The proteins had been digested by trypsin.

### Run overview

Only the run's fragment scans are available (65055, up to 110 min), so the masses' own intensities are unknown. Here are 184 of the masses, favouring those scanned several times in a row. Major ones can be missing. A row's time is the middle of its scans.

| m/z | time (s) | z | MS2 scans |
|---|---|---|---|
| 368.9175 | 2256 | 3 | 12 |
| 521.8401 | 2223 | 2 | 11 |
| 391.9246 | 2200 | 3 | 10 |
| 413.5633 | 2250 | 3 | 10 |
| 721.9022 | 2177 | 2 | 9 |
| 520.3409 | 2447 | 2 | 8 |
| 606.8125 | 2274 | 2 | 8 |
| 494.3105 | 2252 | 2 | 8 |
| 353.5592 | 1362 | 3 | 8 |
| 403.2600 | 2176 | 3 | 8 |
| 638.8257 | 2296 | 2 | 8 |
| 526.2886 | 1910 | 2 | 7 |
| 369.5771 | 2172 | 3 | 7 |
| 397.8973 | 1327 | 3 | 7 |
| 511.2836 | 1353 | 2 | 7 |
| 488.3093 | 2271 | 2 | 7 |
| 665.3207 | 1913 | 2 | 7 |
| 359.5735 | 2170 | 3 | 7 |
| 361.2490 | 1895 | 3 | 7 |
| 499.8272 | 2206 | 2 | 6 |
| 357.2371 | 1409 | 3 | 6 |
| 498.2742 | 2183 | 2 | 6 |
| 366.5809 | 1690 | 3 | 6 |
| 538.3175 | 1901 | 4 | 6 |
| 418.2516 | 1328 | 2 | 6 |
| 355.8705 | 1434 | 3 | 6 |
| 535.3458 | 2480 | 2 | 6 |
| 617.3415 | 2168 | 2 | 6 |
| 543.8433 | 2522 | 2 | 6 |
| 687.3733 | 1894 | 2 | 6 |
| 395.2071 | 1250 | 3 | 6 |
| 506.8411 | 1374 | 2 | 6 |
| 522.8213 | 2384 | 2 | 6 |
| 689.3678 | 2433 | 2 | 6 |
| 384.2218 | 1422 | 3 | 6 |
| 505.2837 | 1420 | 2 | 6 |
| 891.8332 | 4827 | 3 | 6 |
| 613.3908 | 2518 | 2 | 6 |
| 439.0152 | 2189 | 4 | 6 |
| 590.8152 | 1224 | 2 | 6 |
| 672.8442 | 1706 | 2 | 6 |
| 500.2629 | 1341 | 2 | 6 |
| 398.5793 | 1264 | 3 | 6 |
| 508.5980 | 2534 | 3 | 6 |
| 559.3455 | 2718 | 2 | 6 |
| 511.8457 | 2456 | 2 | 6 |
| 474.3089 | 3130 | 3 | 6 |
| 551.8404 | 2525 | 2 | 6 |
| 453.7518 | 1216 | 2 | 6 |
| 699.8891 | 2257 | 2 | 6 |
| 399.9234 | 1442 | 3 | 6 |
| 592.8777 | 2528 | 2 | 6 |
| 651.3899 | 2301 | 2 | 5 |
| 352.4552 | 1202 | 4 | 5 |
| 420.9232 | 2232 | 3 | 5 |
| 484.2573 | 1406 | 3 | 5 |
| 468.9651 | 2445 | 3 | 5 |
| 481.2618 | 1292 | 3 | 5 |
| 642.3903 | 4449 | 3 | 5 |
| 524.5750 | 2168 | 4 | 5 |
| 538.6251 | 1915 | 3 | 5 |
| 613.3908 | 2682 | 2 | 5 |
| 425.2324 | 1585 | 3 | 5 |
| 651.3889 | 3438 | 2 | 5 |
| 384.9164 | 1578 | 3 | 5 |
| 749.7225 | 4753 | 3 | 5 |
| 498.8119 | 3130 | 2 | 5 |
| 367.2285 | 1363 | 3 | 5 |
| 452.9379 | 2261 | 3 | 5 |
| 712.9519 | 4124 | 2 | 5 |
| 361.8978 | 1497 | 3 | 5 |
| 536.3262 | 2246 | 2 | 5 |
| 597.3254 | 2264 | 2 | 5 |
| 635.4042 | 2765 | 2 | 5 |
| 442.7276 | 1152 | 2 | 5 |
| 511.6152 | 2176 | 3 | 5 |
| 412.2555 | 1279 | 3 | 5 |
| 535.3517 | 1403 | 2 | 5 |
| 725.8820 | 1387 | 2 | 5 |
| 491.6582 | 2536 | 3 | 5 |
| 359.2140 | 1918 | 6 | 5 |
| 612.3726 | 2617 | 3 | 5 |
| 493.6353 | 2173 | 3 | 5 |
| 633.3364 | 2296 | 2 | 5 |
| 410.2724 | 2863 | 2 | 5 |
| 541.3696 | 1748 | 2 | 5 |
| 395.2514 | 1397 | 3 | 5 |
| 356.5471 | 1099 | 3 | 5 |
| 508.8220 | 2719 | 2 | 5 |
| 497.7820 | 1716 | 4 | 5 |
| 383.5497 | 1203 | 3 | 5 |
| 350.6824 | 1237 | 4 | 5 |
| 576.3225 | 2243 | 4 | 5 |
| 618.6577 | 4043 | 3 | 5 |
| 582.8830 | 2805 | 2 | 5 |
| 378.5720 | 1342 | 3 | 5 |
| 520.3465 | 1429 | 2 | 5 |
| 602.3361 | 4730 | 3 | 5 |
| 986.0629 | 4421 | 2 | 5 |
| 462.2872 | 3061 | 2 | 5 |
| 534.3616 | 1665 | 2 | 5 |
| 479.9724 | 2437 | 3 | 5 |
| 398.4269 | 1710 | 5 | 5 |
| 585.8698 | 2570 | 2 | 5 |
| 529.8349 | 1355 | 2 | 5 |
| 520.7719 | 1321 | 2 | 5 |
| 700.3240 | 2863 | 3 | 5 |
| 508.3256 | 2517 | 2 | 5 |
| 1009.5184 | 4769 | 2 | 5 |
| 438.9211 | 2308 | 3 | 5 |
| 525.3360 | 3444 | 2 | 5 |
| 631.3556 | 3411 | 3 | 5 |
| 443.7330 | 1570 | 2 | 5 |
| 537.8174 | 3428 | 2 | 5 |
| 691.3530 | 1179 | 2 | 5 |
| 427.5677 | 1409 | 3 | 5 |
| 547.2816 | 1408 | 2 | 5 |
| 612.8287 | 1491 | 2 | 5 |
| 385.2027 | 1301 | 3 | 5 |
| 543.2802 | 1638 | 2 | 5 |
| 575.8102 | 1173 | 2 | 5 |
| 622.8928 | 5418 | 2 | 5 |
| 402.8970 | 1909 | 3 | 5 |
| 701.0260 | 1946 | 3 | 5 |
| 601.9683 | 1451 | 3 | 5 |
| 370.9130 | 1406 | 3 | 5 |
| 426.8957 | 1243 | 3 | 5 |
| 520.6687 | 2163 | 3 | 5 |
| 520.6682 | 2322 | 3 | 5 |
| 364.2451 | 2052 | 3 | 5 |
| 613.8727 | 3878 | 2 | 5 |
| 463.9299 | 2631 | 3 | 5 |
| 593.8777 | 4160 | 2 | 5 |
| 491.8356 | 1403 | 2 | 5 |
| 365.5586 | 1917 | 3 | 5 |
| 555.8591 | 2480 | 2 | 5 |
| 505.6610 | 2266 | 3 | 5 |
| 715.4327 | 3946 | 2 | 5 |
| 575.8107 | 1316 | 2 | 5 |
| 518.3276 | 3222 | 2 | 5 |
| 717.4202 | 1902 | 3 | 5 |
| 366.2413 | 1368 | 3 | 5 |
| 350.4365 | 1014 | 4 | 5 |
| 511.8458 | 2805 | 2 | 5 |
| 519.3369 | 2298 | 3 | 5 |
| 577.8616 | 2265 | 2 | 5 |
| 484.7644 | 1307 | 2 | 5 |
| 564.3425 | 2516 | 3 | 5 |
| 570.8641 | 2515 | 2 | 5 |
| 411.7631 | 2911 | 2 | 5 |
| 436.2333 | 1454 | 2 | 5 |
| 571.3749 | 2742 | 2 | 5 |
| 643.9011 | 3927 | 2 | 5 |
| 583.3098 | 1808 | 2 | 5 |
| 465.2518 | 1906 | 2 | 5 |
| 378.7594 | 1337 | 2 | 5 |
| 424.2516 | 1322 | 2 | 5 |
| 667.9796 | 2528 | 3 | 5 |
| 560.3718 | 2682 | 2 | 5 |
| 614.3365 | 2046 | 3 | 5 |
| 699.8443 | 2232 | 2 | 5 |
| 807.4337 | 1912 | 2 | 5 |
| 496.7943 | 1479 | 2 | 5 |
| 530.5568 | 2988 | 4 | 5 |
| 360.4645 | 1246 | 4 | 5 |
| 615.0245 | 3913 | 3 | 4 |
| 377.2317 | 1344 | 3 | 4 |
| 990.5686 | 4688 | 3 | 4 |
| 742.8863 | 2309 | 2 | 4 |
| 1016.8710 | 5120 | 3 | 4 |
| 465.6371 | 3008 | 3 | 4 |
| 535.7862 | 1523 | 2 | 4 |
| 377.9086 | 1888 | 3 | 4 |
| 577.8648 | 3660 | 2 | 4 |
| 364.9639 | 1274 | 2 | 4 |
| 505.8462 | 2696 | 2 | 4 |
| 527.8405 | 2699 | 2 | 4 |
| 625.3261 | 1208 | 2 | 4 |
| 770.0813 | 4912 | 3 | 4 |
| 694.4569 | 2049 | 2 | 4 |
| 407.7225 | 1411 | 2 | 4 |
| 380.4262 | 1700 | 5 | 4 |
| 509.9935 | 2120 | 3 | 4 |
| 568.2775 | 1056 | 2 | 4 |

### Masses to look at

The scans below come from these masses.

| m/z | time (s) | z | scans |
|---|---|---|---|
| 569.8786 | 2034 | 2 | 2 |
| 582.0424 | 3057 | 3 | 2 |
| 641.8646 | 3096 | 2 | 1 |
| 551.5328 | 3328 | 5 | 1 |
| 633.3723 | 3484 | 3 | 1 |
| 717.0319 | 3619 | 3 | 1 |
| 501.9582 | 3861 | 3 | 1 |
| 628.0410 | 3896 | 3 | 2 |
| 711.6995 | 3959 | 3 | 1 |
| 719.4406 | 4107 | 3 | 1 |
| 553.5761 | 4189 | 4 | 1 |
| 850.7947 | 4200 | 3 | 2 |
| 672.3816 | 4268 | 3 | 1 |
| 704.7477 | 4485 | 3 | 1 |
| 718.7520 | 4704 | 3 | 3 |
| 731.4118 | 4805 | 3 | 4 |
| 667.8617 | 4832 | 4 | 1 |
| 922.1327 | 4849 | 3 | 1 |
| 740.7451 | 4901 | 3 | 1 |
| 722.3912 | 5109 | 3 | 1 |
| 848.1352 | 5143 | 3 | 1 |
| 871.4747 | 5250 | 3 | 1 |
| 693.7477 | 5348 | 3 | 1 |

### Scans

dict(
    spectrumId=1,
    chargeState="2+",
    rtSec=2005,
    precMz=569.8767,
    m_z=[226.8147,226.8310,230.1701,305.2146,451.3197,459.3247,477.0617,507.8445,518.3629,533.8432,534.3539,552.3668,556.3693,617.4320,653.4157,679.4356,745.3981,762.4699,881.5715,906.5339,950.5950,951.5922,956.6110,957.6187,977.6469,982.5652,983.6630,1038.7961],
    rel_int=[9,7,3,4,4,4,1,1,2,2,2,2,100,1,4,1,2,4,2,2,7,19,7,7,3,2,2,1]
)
Interpreted peaks: -
Top candidate: unassigned

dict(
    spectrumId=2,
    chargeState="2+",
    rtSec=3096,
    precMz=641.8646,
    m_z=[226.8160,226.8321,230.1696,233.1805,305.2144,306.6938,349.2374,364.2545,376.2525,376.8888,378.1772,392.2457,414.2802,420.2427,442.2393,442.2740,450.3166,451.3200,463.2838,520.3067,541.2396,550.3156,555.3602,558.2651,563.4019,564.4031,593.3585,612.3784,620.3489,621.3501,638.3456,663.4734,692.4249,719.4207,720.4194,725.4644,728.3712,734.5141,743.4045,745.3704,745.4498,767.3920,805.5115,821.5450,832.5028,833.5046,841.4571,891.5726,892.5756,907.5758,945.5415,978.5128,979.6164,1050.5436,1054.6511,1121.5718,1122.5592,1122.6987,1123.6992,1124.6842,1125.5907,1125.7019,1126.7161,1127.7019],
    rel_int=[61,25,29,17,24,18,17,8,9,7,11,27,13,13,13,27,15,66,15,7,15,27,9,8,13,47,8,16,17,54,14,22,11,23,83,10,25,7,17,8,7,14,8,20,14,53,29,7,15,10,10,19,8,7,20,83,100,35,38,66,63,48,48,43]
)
Interpreted peaks:
305.2144 → whole tag
378.1772 → y3-NH3
414.2802 → a1
442.2740 → b1
541.2396 → y4-NH3
555.3602 → b2
558.2651 → y4
612.3784 → b3
725.4644 → b4
728.3712 → y6
841.4571 → y7
945.5415 → b6
Top candidate: [+304.2071]-HLGIYGYR, probability 90%

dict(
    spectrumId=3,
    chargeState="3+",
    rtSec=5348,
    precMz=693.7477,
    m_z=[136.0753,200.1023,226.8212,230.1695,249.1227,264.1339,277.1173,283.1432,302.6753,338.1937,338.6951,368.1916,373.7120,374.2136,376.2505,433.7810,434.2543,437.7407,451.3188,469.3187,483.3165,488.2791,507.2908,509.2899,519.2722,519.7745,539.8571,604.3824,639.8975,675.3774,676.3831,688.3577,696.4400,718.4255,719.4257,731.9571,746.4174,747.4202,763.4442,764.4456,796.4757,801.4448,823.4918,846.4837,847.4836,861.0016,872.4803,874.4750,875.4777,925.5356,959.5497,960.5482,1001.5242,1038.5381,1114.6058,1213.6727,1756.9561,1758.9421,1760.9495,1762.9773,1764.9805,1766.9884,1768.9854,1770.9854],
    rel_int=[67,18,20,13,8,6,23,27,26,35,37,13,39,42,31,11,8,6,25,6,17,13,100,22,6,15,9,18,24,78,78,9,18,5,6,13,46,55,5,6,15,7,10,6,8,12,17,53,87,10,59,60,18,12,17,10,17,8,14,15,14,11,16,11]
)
Interpreted peaks:
433.7810 → b2++
434.2543 → b1
483.3165 → b3++
488.2791 → y4
539.8571 → b4++
604.3824 → b5++
639.8975 → b6++
688.3577 → y6
696.4400 → b7++
731.9571 → b8++
796.4757 → b9++
801.4448 → y7
823.4918 → y12++
861.0016 → b10++
872.4803 → y8
1001.5242 → y9
1114.6058 → y10
1213.6727 → y11
Top candidate: [+304.2071]-EK[+304.2071]VLEALAEELAR, probability 99%

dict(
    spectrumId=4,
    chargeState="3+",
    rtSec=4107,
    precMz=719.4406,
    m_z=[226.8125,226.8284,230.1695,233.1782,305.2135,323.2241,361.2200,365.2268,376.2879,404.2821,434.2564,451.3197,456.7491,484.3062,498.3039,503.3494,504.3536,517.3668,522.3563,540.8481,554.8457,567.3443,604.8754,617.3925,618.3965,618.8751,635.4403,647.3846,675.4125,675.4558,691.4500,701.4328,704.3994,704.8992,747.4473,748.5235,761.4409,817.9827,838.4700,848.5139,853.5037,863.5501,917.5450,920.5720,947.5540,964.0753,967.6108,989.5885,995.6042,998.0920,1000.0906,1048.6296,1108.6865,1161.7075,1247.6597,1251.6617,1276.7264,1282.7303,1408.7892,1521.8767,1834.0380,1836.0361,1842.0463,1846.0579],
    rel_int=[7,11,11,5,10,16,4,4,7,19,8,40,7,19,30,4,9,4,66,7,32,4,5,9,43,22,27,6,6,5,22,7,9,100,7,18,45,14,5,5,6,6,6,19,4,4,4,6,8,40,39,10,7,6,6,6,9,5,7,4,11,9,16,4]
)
Interpreted peaks: -
Top candidate: no confident match

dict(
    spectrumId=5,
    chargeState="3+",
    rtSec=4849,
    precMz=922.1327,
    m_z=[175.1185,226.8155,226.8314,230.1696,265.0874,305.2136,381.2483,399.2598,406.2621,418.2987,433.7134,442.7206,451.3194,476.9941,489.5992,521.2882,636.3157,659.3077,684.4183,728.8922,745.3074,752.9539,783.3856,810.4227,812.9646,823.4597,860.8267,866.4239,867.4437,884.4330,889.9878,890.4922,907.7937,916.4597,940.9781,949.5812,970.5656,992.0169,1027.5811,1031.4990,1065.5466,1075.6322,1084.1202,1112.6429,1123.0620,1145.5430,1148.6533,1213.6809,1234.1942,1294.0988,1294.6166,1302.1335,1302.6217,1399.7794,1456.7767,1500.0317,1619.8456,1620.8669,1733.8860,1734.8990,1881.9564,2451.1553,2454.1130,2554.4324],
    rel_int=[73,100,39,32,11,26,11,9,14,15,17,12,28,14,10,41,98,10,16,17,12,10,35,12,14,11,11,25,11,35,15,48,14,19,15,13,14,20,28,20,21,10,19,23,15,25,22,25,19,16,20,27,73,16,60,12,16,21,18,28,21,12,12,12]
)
Interpreted peaks:
175.1185 → y1
305.2136 → whole tag
406.2621 → b1
521.2882 → b2
636.3157 → b3
728.8922 → y9++
783.3856 → b4
810.4227 → y10++
866.4239 → b5-H2O
867.4437 → y11++
884.4330 → b5
916.4597 → prec-NH3+++
940.9781 → y12++
949.5812 → y5
1031.4990 → b6
1112.6429 → y6
1145.5430 → b7
1213.6809 → y7
1399.7794 → y8
1456.7767 → y9
1619.8456 → y10
1733.8860 → y11
1734.8990 → y11 iso1
Top candidate: [+304.2071]-TDDFTFNYGWTYNK[+304.2071]LDR, probability 99%

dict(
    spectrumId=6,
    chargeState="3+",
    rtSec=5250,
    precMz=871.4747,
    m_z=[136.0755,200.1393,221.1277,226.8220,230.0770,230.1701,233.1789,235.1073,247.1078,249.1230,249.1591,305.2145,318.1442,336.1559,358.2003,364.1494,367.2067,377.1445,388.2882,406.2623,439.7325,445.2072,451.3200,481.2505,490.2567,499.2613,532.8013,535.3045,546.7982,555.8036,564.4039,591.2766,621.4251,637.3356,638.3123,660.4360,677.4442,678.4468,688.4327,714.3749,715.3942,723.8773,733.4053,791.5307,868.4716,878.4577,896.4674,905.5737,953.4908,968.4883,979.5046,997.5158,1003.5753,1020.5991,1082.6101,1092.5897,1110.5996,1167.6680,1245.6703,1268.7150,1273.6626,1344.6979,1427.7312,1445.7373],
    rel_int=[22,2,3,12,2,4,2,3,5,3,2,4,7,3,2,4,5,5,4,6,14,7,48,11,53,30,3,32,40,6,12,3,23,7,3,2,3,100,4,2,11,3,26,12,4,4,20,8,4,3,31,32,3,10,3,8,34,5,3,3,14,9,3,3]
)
Interpreted peaks:
136.0755 → Imm-Y
221.1277 → internal TF-CO
230.0770 → internal DN
235.1073 → internal YA
249.1230 → internal TF
305.2145 → whole tag
318.1442 → internal YAT-H2O
336.1559 → internal YAT
364.1494 → internal TFD
377.1445 → internal FDN
406.2623 → b1
451.3200 → y1
535.3045 → b2
564.4039 → y2
621.4251 → y3
660.4360 → y4-H2O
678.4468 → y4
715.3942 → b4-H2O
733.4053 → b4
791.5307 → y5
868.4716 → a5
878.4577 → b5-H2O
896.4674 → b5
905.5737 → y6
979.5046 → b6-H2O
997.5158 → b6
1003.5753 → y7-NH3
1020.5991 → y7
1082.6101 → a7
1092.5897 → b7-H2O
1110.5996 → b7
1167.6680 → y8
1245.6703 → a8
1268.7150 → y9
1273.6626 → b8
1344.6979 → b9
1427.7312 → b10-H2O
1445.7373 → b10
Top candidate: [+304.2071]-TEPTYTLYATFDNIGGLK[+304.2071], probability 65% / [+304.2071]-TEPTYTIYATFDNIGGLK[+304.2071], probability 35%
These differ only by I and L, which have the same mass.

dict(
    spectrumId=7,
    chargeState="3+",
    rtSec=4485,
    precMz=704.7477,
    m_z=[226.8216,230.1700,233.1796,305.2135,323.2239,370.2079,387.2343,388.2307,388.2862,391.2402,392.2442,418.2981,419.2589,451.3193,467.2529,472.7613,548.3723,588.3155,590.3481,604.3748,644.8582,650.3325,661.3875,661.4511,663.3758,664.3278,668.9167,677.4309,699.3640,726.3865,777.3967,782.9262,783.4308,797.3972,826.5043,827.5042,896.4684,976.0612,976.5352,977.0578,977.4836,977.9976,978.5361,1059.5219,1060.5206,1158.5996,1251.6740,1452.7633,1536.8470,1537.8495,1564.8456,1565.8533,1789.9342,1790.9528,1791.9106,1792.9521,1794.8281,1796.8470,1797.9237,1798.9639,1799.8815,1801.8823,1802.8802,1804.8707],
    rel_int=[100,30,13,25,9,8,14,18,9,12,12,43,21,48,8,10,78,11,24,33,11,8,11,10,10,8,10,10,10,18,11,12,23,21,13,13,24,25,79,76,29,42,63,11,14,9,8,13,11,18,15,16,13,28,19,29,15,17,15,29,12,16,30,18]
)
Interpreted peaks:
305.2135 → whole tag
419.2589 → b1
451.3193 → y1
467.2529 → b6++
548.3723 → y2
588.3155 → b8++
644.8582 → b9++
661.4511 → y3
726.3865 → b10++
777.3967 → b5
782.9262 → b11++
1158.5996 → b8-NH3
1536.8470 → a11
1537.8495 → y10
1564.8456 → b11
1565.8533 → b11 iso1
Top candidate: [+304.2071]-NGVSDRLELYLPK[+304.2071], probability 99%

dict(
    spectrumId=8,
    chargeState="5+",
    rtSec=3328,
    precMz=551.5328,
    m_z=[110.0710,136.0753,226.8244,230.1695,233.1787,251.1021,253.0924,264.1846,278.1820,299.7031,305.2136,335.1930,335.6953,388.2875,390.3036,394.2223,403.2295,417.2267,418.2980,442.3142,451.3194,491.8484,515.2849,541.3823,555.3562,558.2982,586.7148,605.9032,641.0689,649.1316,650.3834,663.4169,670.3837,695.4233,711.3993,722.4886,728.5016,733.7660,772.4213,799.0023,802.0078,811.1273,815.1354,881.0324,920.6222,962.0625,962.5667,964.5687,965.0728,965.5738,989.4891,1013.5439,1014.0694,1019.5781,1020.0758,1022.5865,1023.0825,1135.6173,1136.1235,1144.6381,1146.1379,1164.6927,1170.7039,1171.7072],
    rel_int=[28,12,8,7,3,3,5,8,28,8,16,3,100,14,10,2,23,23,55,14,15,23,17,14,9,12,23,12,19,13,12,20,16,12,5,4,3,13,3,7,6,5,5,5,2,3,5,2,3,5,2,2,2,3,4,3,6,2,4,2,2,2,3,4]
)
Interpreted peaks:
110.0710 → Imm-H
136.0753 → Imm-Y
253.0924 → internal HD
278.1820 → b2++
305.2136 → whole tag
335.6953 → b3++
390.3036 → a1
417.2267 → b4++
418.2980 → b1
442.3142 → y2++
451.3194 → y1
491.8484 → y3++
515.2849 → b7+++
541.3823 → y4++
555.3562 → b2
558.2982 → b8+++
586.7148 → y7+++
605.9032 → y5++
641.0689 → y8+++
663.4169 → y6++
670.3837 → b3
695.4233 → y9+++
711.3993 → internal YK[+304.2071]D
733.7660 → y10+++
772.4213 → b7++
Top candidate: [+304.2071]-LHDYYK[+304.2071]DEVVK[+304.2071]K[+304.2071], probability 99%

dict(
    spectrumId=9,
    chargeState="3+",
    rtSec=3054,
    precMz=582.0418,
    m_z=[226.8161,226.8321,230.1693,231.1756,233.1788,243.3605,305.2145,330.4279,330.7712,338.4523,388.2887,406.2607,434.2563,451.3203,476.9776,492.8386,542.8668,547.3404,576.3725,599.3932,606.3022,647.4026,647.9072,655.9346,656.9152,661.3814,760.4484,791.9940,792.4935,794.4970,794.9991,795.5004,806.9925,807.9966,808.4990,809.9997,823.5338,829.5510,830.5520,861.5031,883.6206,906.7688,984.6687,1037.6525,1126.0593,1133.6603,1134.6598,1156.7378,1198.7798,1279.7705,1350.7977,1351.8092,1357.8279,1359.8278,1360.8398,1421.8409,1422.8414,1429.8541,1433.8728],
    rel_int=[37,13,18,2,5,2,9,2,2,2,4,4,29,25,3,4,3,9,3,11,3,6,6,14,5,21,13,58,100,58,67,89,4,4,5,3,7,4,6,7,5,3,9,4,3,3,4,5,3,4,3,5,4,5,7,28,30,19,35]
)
Interpreted peaks:
305.2145 → whole tag
406.2607 → a1
434.2563 → b1
451.3203 → y1
492.8386 → y3++
547.3404 → b2
576.3725 → prec-NH3+++
599.3932 → y5++
647.4026 → b6++
647.9072 → b6++ iso1
655.9346 → y6++
661.3814 → b3
760.4484 → b4
861.5031 → b5
883.6206 → y2
984.6687 → y3
Top candidate: [+304.2071]-EINVTK[+304.2071]K[+304.2071], probability 99%

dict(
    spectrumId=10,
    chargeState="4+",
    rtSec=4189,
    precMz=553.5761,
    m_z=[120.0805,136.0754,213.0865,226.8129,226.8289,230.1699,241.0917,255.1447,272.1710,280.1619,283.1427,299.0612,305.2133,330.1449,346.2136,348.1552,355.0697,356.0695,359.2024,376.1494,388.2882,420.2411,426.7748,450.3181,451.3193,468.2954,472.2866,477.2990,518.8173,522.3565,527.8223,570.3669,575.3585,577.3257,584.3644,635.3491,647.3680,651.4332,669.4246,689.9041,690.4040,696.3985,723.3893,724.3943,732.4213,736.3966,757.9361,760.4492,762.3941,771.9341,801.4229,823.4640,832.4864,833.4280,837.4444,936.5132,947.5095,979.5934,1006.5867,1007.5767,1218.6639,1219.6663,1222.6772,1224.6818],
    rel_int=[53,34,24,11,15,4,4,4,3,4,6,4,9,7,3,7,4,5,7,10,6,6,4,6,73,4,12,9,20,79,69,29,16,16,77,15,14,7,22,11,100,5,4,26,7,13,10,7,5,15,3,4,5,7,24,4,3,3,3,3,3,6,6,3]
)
Interpreted peaks:
120.0805 → Imm-F
136.0754 → Imm-Y
213.0865 → internal PD
305.2133 → whole tag
376.1494 → internal PDY
420.2411 → b1
426.7748 → b2++
451.3193 → y1
468.2954 → b3-H2O++
477.2990 → b3++
518.8173 → b4-H2O++
522.3565 → y2
527.8223 → b4++
575.3585 → b5-H2O++
584.3644 → b5++
669.4246 → y3
690.4040 → b7++
771.9341 → b8++
832.4864 → y4
947.5095 → y5
Top candidate: [+304.2071]-DK[+304.2071]TTIPDYFAK[+304.2071], probability 99%
Probable second peptide in the scan: [+304.2071]-NGTFVTTYLSPR [z=3] - y2 272.1710, y3 359.2024, y4 472.2866, b3 577.3257, y5 635.3491, b4 724.3943, y6 736.3966, b5 823.4640, y7 837.4444, y8 936.5132

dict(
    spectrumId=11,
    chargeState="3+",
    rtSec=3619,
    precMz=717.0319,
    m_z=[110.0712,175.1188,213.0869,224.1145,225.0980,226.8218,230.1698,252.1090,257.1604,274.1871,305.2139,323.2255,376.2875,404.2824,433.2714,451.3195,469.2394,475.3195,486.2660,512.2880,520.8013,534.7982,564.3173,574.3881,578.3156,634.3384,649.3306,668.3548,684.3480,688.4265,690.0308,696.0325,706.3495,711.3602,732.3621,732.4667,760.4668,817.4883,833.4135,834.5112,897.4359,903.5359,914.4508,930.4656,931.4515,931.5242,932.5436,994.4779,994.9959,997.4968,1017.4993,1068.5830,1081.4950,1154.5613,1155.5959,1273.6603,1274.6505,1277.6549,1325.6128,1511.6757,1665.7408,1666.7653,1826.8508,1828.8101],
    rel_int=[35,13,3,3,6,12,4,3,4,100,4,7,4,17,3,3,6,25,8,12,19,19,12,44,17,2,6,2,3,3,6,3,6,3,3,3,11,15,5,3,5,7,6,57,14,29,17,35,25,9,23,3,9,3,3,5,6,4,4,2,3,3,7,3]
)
Interpreted peaks:
110.0712 → Imm-H
175.1188 → y1
213.0869 → internal PD
224.1145 → internal NH-CO
225.0980 → internal HS
252.1090 → internal NH
257.1604 → y2-NH3
274.1871 → y2
305.2139 → whole tag
376.2875 → a1
404.2824 → b1
469.2394 → y4-NH3
475.3195 → b2
486.2660 → y4
534.7982 → b7++
574.3881 → b3
578.3156 → b8++
649.3306 → y5
668.3548 → b10-H2O++
711.3602 → prec-NH3+++
732.3621 → y6-CH4SO
732.4667 → a4
760.4668 → b4
817.4883 → b5
833.4135 → y7-CH4SO
903.5359 → a6
930.4656 → y8-CH4SO
931.5242 → b6
1017.4993 → y9-CH4SO
1068.5830 → b7
1081.4950 → y9
1154.5613 → y10-CH4SO
Top candidate: [+304.2071]-VAVWGNHSPTM[+15.9949]YPDVR, probability 99%

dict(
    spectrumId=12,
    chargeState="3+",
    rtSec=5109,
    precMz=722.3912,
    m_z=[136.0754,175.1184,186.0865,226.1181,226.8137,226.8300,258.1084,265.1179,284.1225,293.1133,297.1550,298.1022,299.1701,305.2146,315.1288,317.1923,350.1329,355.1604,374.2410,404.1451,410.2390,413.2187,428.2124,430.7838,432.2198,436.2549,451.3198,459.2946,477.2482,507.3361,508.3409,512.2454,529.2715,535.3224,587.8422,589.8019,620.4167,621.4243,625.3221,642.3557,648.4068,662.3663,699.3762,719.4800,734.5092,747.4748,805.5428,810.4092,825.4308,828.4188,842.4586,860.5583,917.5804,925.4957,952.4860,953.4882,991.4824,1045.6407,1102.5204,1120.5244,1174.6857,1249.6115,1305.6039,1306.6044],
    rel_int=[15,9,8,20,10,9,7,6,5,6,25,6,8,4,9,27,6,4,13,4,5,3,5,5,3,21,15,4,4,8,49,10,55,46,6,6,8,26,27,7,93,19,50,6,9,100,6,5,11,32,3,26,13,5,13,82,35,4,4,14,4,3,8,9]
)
Interpreted peaks:
136.0754 → Imm-Y
175.1184 → y1
186.0865 → internal GQ
258.1084 → internal QE
265.1179 → internal EY-CO
284.1225 → internal PDA
293.1133 → internal EY
299.1701 → internal LGQ
305.2146 → whole tag
315.1288 → internal GQE
317.1923 → y3
350.1329 → internal YEG
355.1604 → internal PDAA
428.2124 → internal LGQE
432.2198 → y4
436.2549 → b1
512.2454 → y5-NH3
529.2715 → y5
535.3224 → b2
620.4167 → a3
642.3557 → y6
648.4068 → b3
699.3762 → y7
719.4800 → a4
747.4748 → b4
810.4092 → y8-H2O
828.4188 → y8
860.5583 → b5
917.5804 → b6
991.4824 → y9
1045.6407 → b7
1102.5204 → y10-H2O
1120.5244 → y10
1174.6857 → b8
1305.6039 → y12
1306.6044 → y12 iso1
Top candidate: [+304.2071]-MVLVLGQEYEGLPDAAR, probability 99%
Probable second peptide in the scan: [+304.2071]-IEDYQPQALAILGK[+304.2071] [z=3] - y1 451.3198, y2 508.3409, y3 621.4243, b3 662.3663, y4 734.5092, y5 805.5428, b4 825.4308, b5 953.4882

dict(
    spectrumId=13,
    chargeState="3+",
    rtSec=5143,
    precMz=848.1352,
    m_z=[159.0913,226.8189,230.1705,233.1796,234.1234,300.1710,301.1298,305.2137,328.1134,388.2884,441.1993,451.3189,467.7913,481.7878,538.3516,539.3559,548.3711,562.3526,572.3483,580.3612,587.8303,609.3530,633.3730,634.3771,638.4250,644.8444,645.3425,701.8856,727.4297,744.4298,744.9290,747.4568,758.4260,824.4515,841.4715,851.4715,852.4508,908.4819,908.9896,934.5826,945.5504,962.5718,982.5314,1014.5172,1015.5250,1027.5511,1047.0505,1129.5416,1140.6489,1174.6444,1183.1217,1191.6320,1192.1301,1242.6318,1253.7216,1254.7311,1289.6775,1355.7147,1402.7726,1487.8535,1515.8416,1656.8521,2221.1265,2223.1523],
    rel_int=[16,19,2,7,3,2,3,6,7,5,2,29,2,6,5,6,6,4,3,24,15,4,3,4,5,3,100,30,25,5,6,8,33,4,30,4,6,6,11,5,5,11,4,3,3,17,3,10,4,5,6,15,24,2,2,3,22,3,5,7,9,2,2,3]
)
Interpreted peaks:
159.0913 → Imm-W
300.1710 → internal LW
301.1298 → internal WN
305.2137 → whole tag
328.1134 → internal PDD
441.1993 → internal PDDI
451.3189 → y1
481.7878 → b6++
562.3526 → y2-H2O
572.3483 → b3-NH3
580.3612 → y2
587.8303 → b8++
645.3425 → b9++
701.8856 → b10++
727.4297 → y3
758.4260 → b11++
824.4515 → y4-NH3
841.4715 → y4
851.4715 → b12++
908.4819 → b13++
908.9896 → b13++ iso1
934.5826 → a6
945.5504 → b6-NH3
962.5718 → b6
1027.5511 → y5
1174.6444 → b8
1253.7216 → y7
1254.7311 → y7 iso1
1289.6775 → b9
1402.7726 → b10
1487.8535 → a11
1515.8416 → b11
Top candidate: [+304.2071]-GRAPLYPDDILWNFEK[+304.2071], probability 99%

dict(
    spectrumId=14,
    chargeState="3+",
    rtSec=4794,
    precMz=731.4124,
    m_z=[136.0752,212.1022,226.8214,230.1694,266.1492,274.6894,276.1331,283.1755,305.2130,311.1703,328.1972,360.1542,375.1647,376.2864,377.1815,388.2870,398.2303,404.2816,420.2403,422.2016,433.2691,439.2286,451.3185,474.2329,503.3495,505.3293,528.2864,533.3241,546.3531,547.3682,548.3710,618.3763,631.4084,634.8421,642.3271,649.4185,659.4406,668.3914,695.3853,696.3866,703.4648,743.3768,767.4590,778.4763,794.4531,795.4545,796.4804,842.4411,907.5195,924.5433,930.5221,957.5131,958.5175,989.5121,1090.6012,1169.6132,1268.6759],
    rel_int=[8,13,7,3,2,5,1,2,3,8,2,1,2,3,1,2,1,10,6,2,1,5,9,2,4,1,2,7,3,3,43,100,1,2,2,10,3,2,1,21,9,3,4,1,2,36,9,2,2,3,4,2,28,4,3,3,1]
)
Interpreted peaks:
136.0752 → Imm-Y
212.1022 → internal PN
274.6894 → y2++
276.1331 → internal QF
305.2130 → whole tag
311.1703 → internal PNV
375.1647 → internal YPN
377.1815 → internal QFT
420.2403 → b1
439.2286 → internal PNVQ
451.3185 → y1
474.2329 → internal VYPN
505.3293 → a2
533.3241 → b2
548.3710 → y2
631.4084 → y3-H2O
649.4185 → y3
668.3914 → a3
696.3866 → b3
767.4590 → a4
778.4763 → y4-H2O
795.4545 → b4
796.4804 → y4
907.5195 → y5-NH3
924.5433 → y5
930.5221 → a5
958.5175 → b5
1169.6132 → b7
1268.6759 → b8
Top candidate: [+304.2071]-DIYVYPNVQFTPK[+304.2071], probability 99%

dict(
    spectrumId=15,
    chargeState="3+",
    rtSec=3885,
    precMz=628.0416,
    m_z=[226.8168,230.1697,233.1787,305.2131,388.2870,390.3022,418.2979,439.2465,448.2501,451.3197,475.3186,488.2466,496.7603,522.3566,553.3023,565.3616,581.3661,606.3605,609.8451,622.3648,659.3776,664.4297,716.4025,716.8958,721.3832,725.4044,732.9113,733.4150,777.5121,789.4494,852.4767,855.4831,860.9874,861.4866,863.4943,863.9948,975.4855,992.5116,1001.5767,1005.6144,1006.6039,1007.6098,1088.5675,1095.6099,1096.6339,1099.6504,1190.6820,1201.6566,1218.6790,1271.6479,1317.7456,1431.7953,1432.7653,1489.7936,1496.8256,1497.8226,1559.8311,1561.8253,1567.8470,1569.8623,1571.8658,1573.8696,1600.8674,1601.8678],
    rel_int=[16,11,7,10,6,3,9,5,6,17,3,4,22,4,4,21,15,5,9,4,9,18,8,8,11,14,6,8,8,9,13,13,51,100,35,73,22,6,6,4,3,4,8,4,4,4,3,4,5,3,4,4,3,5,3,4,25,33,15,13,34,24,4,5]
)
Interpreted peaks:
305.2131 → whole tag
390.3022 → a1
418.2979 → b1
439.2465 → b5++
451.3197 → y1
475.3186 → b2
488.2466 → b6-NH3++
496.7603 → b6++
553.3023 → b7++
565.3616 → y2
581.3661 → y7++
606.3605 → b3
609.8451 → b8++
622.3648 → prec-NH3+++
659.3776 → b9++
664.4297 → y3
716.4025 → b10++
721.3832 → b4
732.9113 → y10++
733.4150 → y10++ iso1
777.5121 → y4
975.4855 → b6-NH3
992.5116 → b6
1005.6144 → y6
1088.5675 → b7-NH3
1190.6820 → a8
1201.6566 → b8-NH3
1218.6790 → b8
1317.7456 → b9
1431.7953 → b10
Top candidate: [+304.2071]-LGMDRDIIVNK[+304.2071], probability 99%

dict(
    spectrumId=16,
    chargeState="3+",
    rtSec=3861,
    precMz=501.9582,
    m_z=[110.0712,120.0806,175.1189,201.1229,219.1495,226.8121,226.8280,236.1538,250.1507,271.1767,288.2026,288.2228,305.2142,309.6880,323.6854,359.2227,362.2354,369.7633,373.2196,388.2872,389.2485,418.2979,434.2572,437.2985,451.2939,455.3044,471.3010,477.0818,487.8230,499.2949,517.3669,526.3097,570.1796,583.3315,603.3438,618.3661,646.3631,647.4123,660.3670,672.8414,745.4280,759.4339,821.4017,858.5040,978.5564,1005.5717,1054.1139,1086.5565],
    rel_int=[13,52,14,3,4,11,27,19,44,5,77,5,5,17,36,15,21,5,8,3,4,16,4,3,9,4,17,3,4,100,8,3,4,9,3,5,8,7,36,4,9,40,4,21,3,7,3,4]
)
Interpreted peaks:
110.0712 → Imm-H
120.0806 → Imm-F
175.1189 → y1
201.1229 → internal SI
250.1507 → b2++
271.1767 → y2-NH3
288.2026 → y2
305.2142 → whole tag
323.6854 → b3++
362.2354 → b1
373.2196 → b4++
471.3010 → a2
499.2949 → b2
603.3438 → y5
618.3661 → a3
646.3631 → b3
660.3670 → y6
745.4280 → b4
759.4339 → y7
858.5040 → y8
1005.5717 → y9
Top candidate: [+304.2071]-GHFVVGSIDIR, probability 99%

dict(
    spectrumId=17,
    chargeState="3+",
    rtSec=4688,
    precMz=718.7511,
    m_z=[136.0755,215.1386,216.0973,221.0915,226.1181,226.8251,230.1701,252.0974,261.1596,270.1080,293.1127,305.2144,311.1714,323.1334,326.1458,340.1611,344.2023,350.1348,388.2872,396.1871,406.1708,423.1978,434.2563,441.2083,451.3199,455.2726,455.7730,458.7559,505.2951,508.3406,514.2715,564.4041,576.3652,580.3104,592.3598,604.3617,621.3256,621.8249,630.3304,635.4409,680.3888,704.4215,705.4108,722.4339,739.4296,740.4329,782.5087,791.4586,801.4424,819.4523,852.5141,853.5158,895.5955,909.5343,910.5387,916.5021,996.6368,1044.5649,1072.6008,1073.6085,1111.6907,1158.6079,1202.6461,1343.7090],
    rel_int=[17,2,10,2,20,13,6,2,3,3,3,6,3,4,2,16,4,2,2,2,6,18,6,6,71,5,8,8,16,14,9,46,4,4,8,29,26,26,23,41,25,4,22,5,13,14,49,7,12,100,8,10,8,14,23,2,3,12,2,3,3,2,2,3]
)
Interpreted peaks:
215.1386 → internal TL
216.0973 → internal TN
226.1181 → internal PQ
261.1596 → internal LF
305.2144 → whole tag
340.1611 → internal NPQ
434.2563 → b1
441.2083 → internal TNPQ
451.3199 → y1
505.2951 → b2
564.4041 → y2
576.3652 → a3
604.3617 → b3
635.4409 → y3
705.4108 → b4
782.5087 → y4
791.4586 → a5
801.4424 → b5-H2O
819.4523 → b5
895.5955 → y5
916.5021 → b6
996.6368 → y6
1044.5649 → b7
1158.6079 → b8
Top candidate: [+304.2071]-Q[+0.9840]AVTNPQNTLFAIK[+304.2071], probability 99%

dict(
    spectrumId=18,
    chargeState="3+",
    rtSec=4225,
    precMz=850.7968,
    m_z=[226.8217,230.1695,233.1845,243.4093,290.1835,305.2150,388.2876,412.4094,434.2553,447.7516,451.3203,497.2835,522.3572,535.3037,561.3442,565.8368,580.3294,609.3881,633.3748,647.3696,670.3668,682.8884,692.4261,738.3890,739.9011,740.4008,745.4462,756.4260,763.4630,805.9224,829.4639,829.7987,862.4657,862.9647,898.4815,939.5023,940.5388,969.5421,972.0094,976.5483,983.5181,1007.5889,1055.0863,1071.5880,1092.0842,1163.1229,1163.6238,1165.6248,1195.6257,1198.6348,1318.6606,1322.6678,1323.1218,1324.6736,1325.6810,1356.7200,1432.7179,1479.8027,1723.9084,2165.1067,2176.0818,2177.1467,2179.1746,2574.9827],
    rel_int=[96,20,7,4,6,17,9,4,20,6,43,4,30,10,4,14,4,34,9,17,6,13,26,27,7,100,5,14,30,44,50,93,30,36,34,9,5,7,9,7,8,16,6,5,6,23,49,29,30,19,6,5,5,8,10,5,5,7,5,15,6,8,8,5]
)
Interpreted peaks:
305.2150 → whole tag
434.2553 → b1
451.3203 → y1
522.3572 → y2
535.3037 → b2
565.8368 → b4++
609.3881 → y3
647.3696 → b5++
670.3668 → a3
682.8884 → b6++
692.4261 → y4-CH4SO
740.4008 → b7++
756.4260 → y4
763.4630 → y5-CH4SO
805.9224 → b8++
829.4639 → prec-CH4SO+++
829.7987 → prec-CH4SO+++ iso1
862.4657 → b9++
862.9647 → b9++ iso1
940.5388 → y6
1007.5889 → y7-CH4SO
1071.5880 → y7
1356.7200 → y10-CH4SO
1479.8027 → b7
1723.9084 → b9
Top candidate: [+304.2071]-ETYK[+304.2071]YADMLAM[+15.9949]SAK[+304.2071], probability 99%

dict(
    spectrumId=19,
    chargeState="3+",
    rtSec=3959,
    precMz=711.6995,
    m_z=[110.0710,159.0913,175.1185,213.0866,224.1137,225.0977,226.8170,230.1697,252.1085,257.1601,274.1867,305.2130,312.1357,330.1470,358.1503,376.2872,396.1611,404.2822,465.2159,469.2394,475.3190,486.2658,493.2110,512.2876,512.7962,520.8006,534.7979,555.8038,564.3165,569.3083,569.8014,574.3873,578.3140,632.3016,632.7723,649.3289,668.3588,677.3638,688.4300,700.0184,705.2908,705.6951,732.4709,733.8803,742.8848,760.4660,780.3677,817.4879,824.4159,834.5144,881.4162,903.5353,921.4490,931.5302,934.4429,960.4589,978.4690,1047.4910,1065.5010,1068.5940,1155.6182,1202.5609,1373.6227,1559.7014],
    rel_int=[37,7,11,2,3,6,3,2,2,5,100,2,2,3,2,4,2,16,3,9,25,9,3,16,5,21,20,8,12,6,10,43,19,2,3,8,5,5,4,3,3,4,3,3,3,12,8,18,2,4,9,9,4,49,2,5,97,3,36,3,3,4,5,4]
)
Relative to scan 11, this peptide measures about 16.00 Da lighter. Shared peaks include that scan's b6, b7, b7++, b8++, y1, y2, y4 and y5. Moved by the same mass: scan 11's y9 to 1065.5010.
Interpreted peaks:
110.0710 → Imm-H
159.0913 → Imm-W
175.1185 → y1
213.0866 → internal PD
224.1137 → internal NH-CO
225.0977 → internal HS
252.1085 → internal NH
257.1601 → y2-NH3
274.1867 → y2
305.2130 → whole tag
312.1357 → internal PTM-H2O
330.1470 → internal PTM
358.1503 → internal WGN
376.2872 → a1
396.1611 → internal TMY
404.2822 → b1
469.2394 → y4-NH3
475.3190 → b2
486.2658 → y4
493.2110 → internal PTMY
534.7979 → b7++
569.3083 → b8-H2O++
569.8014 → b8-NH3++
574.3873 → b3
578.3140 → b8++
632.3016 → y5-NH3
649.3289 → y5
668.3588 → b10-H2O++
677.3638 → b10++
705.2908 → internal PTMYPD
705.6951 → prec-H2O+++
732.4709 → a4
733.8803 → b11-H2O++
742.8848 → b11++
760.4660 → b4
780.3677 → y6
817.4879 → b5
824.4159 → b12++
881.4162 → y7
903.5353 → a6
921.4490 → b14-H2O++
931.5302 → b6
960.4589 → y8-H2O
978.4690 → y8
1047.4910 → y9-H2O
1065.5010 → y9
1068.5940 → b7
1155.6182 → b8
1202.5609 → y10
1373.6227 → y12
1559.7014 → y13
Top candidate: [+304.2071]-VAVWGNHSPTMYPDVR, probability 99%

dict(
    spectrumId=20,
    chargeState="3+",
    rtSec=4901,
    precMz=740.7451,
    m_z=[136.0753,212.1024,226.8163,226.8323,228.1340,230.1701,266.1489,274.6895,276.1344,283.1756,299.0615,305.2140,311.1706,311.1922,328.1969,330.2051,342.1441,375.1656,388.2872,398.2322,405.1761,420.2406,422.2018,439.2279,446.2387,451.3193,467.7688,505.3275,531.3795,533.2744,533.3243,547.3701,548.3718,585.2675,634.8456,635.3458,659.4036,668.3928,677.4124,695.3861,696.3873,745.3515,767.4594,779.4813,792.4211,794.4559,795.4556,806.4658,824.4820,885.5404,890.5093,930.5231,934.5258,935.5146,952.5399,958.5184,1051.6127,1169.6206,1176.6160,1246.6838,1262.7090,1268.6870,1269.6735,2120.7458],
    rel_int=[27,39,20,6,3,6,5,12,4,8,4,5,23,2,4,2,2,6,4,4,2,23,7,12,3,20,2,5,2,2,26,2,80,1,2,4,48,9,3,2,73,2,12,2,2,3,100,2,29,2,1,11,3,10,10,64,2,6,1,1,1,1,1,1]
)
Compared with scan 14, this peptide measures about 28.00 Da heavier. Recurring here: that scan's b3, b4, b5, b7, b8, y1, y2 and y2++. Shifted by that mass: scan 14's y3 to 677.4124, y4 to 824.4820, y5 to 952.5399.
Interpreted peaks:
136.0753 → Imm-Y
212.1024 → internal PN
228.1340 → internal VQ
274.6895 → y2++
276.1344 → internal QF
305.2140 → whole tag
311.1706 → internal PNV
330.2051 → y3-H2O++
375.1656 → internal YPN
405.1761 → internal QFT[+27.9949]
420.2406 → b1
439.2279 → internal PNVQ
451.3193 → y1
467.7688 → y5-H2O++
505.3275 → a2
533.3243 → b2
548.3718 → y2
659.4036 → y3-H2O
668.3928 → a3
677.4124 → y3
696.3873 → b3
767.4594 → a4
795.4556 → b4
806.4658 → y4-H2O
824.4820 → y4
930.5231 → a5
934.5258 → y5-H2O
935.5146 → y5-NH3
952.5399 → y5
958.5184 → b5
1051.6127 → y6
1169.6206 → b7
1262.7090 → y8
1268.6870 → b8
Top candidate: [+304.2071]-DIYVYPNVQFT[+27.9949]PK[+304.2071], probability 90%

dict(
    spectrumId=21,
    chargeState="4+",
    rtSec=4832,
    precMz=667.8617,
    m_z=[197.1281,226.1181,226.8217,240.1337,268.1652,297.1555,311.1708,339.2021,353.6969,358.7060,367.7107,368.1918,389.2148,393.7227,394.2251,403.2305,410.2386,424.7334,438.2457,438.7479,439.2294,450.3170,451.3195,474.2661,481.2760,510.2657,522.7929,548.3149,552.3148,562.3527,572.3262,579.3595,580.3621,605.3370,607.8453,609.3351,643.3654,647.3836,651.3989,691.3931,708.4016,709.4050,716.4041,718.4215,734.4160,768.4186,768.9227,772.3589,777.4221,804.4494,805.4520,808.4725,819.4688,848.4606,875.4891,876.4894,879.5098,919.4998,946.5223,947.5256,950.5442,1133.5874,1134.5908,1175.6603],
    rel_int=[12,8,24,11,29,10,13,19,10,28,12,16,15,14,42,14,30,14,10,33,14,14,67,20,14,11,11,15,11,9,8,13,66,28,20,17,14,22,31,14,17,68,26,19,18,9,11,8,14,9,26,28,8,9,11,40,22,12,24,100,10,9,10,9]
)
Interpreted peaks:
226.1181 → internal GAP
389.2148 → internal GFIA
451.3195 → y1
562.3527 → y2-H2O
580.3621 → y2
605.3370 → b2
651.3989 → y3
718.4215 → b3
768.4186 → y13++
768.9227 → y13++ iso1
819.4688 → b4
1133.5874 → b8
1134.5908 → b8 iso1
Top candidate: [+304.2071]-NWLTADGAPGPTGTGGFIAEK[+304.2071], probability 90%

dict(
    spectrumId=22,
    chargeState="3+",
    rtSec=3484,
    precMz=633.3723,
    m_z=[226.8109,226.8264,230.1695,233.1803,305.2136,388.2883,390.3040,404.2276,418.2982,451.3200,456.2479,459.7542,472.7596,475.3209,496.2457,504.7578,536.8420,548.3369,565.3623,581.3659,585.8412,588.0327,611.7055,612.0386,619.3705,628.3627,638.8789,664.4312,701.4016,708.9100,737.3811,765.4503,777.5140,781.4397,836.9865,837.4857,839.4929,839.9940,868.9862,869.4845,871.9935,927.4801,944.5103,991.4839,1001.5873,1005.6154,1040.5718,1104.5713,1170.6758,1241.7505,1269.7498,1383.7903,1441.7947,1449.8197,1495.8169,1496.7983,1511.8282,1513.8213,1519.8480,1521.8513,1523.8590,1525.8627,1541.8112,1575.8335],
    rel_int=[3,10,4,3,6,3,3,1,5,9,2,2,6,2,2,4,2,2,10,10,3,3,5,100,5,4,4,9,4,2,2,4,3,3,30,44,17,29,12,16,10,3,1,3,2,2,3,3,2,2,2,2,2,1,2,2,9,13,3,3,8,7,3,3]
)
Relative to scan 15, this peptide measures about 15.99 Da heavier. Recurring here: that scan's b1, b2, y1, y2, y3, y4, y6 and y7++. Shifted by that mass, divided by the ion's charge: that scan's b4 to 737.3811, b6++ to 504.7578.
Interpreted peaks:
305.2136 → whole tag
390.3040 → a1
418.2982 → b1
451.3200 → y1
475.3209 → b2
496.2457 → b6-NH3++
504.7578 → b6++
548.3369 → y2-NH3
565.3623 → y2
581.3659 → y7++
612.0386 → prec-CH4SO+++
638.8789 → y8++
664.4312 → y3
737.3811 → b4
777.5140 → y4
944.5103 → b6-CH4SO
991.4839 → b6-NH3
1005.6154 → y6
1104.5713 → b7-NH3
1170.6758 → b8-CH4SO
1269.7498 → b9-CH4SO
1383.7903 → b10-CH4SO
Top candidate: [+304.2071]-LGM[+15.9949]DRDIIVNK[+304.2071], probability 99%

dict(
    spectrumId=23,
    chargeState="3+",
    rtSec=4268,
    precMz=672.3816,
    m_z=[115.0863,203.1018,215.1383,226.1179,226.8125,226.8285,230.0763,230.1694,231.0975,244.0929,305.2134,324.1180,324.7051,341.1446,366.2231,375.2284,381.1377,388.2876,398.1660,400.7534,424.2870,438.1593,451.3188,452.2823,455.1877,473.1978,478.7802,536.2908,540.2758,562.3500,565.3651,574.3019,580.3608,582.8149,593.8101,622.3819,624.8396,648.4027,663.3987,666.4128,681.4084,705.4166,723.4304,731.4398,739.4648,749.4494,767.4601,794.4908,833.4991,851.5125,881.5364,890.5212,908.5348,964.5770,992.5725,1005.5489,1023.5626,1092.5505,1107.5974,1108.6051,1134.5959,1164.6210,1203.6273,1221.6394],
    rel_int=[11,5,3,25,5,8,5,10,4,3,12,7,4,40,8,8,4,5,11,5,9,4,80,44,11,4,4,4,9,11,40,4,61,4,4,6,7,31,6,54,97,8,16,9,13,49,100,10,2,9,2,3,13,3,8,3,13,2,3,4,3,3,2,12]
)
Interpreted peaks:
203.1018 → internal TT
215.1383 → internal LT
226.1179 → internal PQ
230.0763 → internal DGG
231.0975 → internal TE
244.0929 → internal QD
305.2134 → whole tag
341.1446 → internal PQD
398.1660 → internal PQDG
424.2870 → a1
451.3188 → y1
452.2823 → b1
455.1877 → internal PQDGG
562.3500 → y2-H2O
565.3651 → b2
580.3608 → y2
624.8396 → y9++
648.4027 → b3-H2O
663.3987 → y3-H2O
666.4128 → b3
681.4084 → y3
739.4648 → a4
749.4494 → b4-H2O
767.4601 → b4
794.4908 → y4
833.4991 → y5-H2O
851.5125 → y5
890.5212 → y6-H2O
908.5348 → y6
964.5770 → a6
992.5725 → b6
1005.5489 → y7-H2O
1023.5626 → y7
1107.5974 → b7
1108.6051 → b7 iso1
1134.5959 → y8-NH3
1164.6210 → b8
1203.6273 → b9-H2O
1221.6394 → b9
Top candidate: [+304.2071]-FLTTPQDGGLTEK[+304.2071], probability 99%

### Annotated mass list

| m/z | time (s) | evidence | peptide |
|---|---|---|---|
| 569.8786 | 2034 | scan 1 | unlabelled |
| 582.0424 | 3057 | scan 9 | [+304.2071]-EINVTK[+304.2071]K[+304.2071] |
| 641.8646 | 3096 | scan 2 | [+304.2071]-HLGIYGYR |
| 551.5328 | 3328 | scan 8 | [+304.2071]-LHDYYK[+304.2071]DEVVK[+304.2071]K[+304.2071] |
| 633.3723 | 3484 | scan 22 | [+304.2071]-LGM[+15.9949]DRDIIVNK[+304.2071] |
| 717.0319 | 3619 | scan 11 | [+304.2071]-VAVWGNHSPTM[+15.9949]YPDVR |
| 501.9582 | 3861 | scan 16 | [+304.2071]-GHFVVGSIDIR |
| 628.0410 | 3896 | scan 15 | [+304.2071]-LGMDRDIIVNK[+304.2071] |
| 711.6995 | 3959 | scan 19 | [+304.2071]-VAVWGNHSPTMYPDVR |
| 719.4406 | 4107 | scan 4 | unlabelled |
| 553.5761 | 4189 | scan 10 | [+304.2071]-DK[+304.2071]TTIPDYFAK[+304.2071] |
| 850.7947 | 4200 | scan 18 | [+304.2071]-ETYK[+304.2071]YADMLAM[+15.9949]SAK[+304.2071] |
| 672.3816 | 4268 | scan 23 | [+304.2071]-FLTTPQDGGLTEK[+304.2071] |
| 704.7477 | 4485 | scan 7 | [+304.2071]-NGVSDRLELYLPK[+304.2071] |
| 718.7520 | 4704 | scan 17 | [+304.2071]-Q[+0.9840]AVTNPQNTLFAIK[+304.2071] |
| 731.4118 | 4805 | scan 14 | [+304.2071]-DIYVYPNVQFTPK[+304.2071] |
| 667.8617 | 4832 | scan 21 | [+304.2071]-NWLTADGAPGPTGTGGFIAEK[+304.2071] |
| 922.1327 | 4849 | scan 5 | [+304.2071]-TDDFTFNYGWTYNK[+304.2071]LDR |
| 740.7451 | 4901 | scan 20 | [+304.2071]-DIYVYPNVQFT[+27.9949]PK[+304.2071] |
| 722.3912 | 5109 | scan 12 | [+304.2071]-MVLVLGQEYEGLPDAAR |
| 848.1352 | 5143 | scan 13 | [+304.2071]-GRAPLYPDDILWNFEK[+304.2071] |
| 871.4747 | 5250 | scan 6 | [+304.2071]-TEPTYTLYATFDNIGGLK[+304.2071] (I or L uncertain) |
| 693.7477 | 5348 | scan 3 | [+304.2071]-EK[+304.2071]VLEALAEELAR |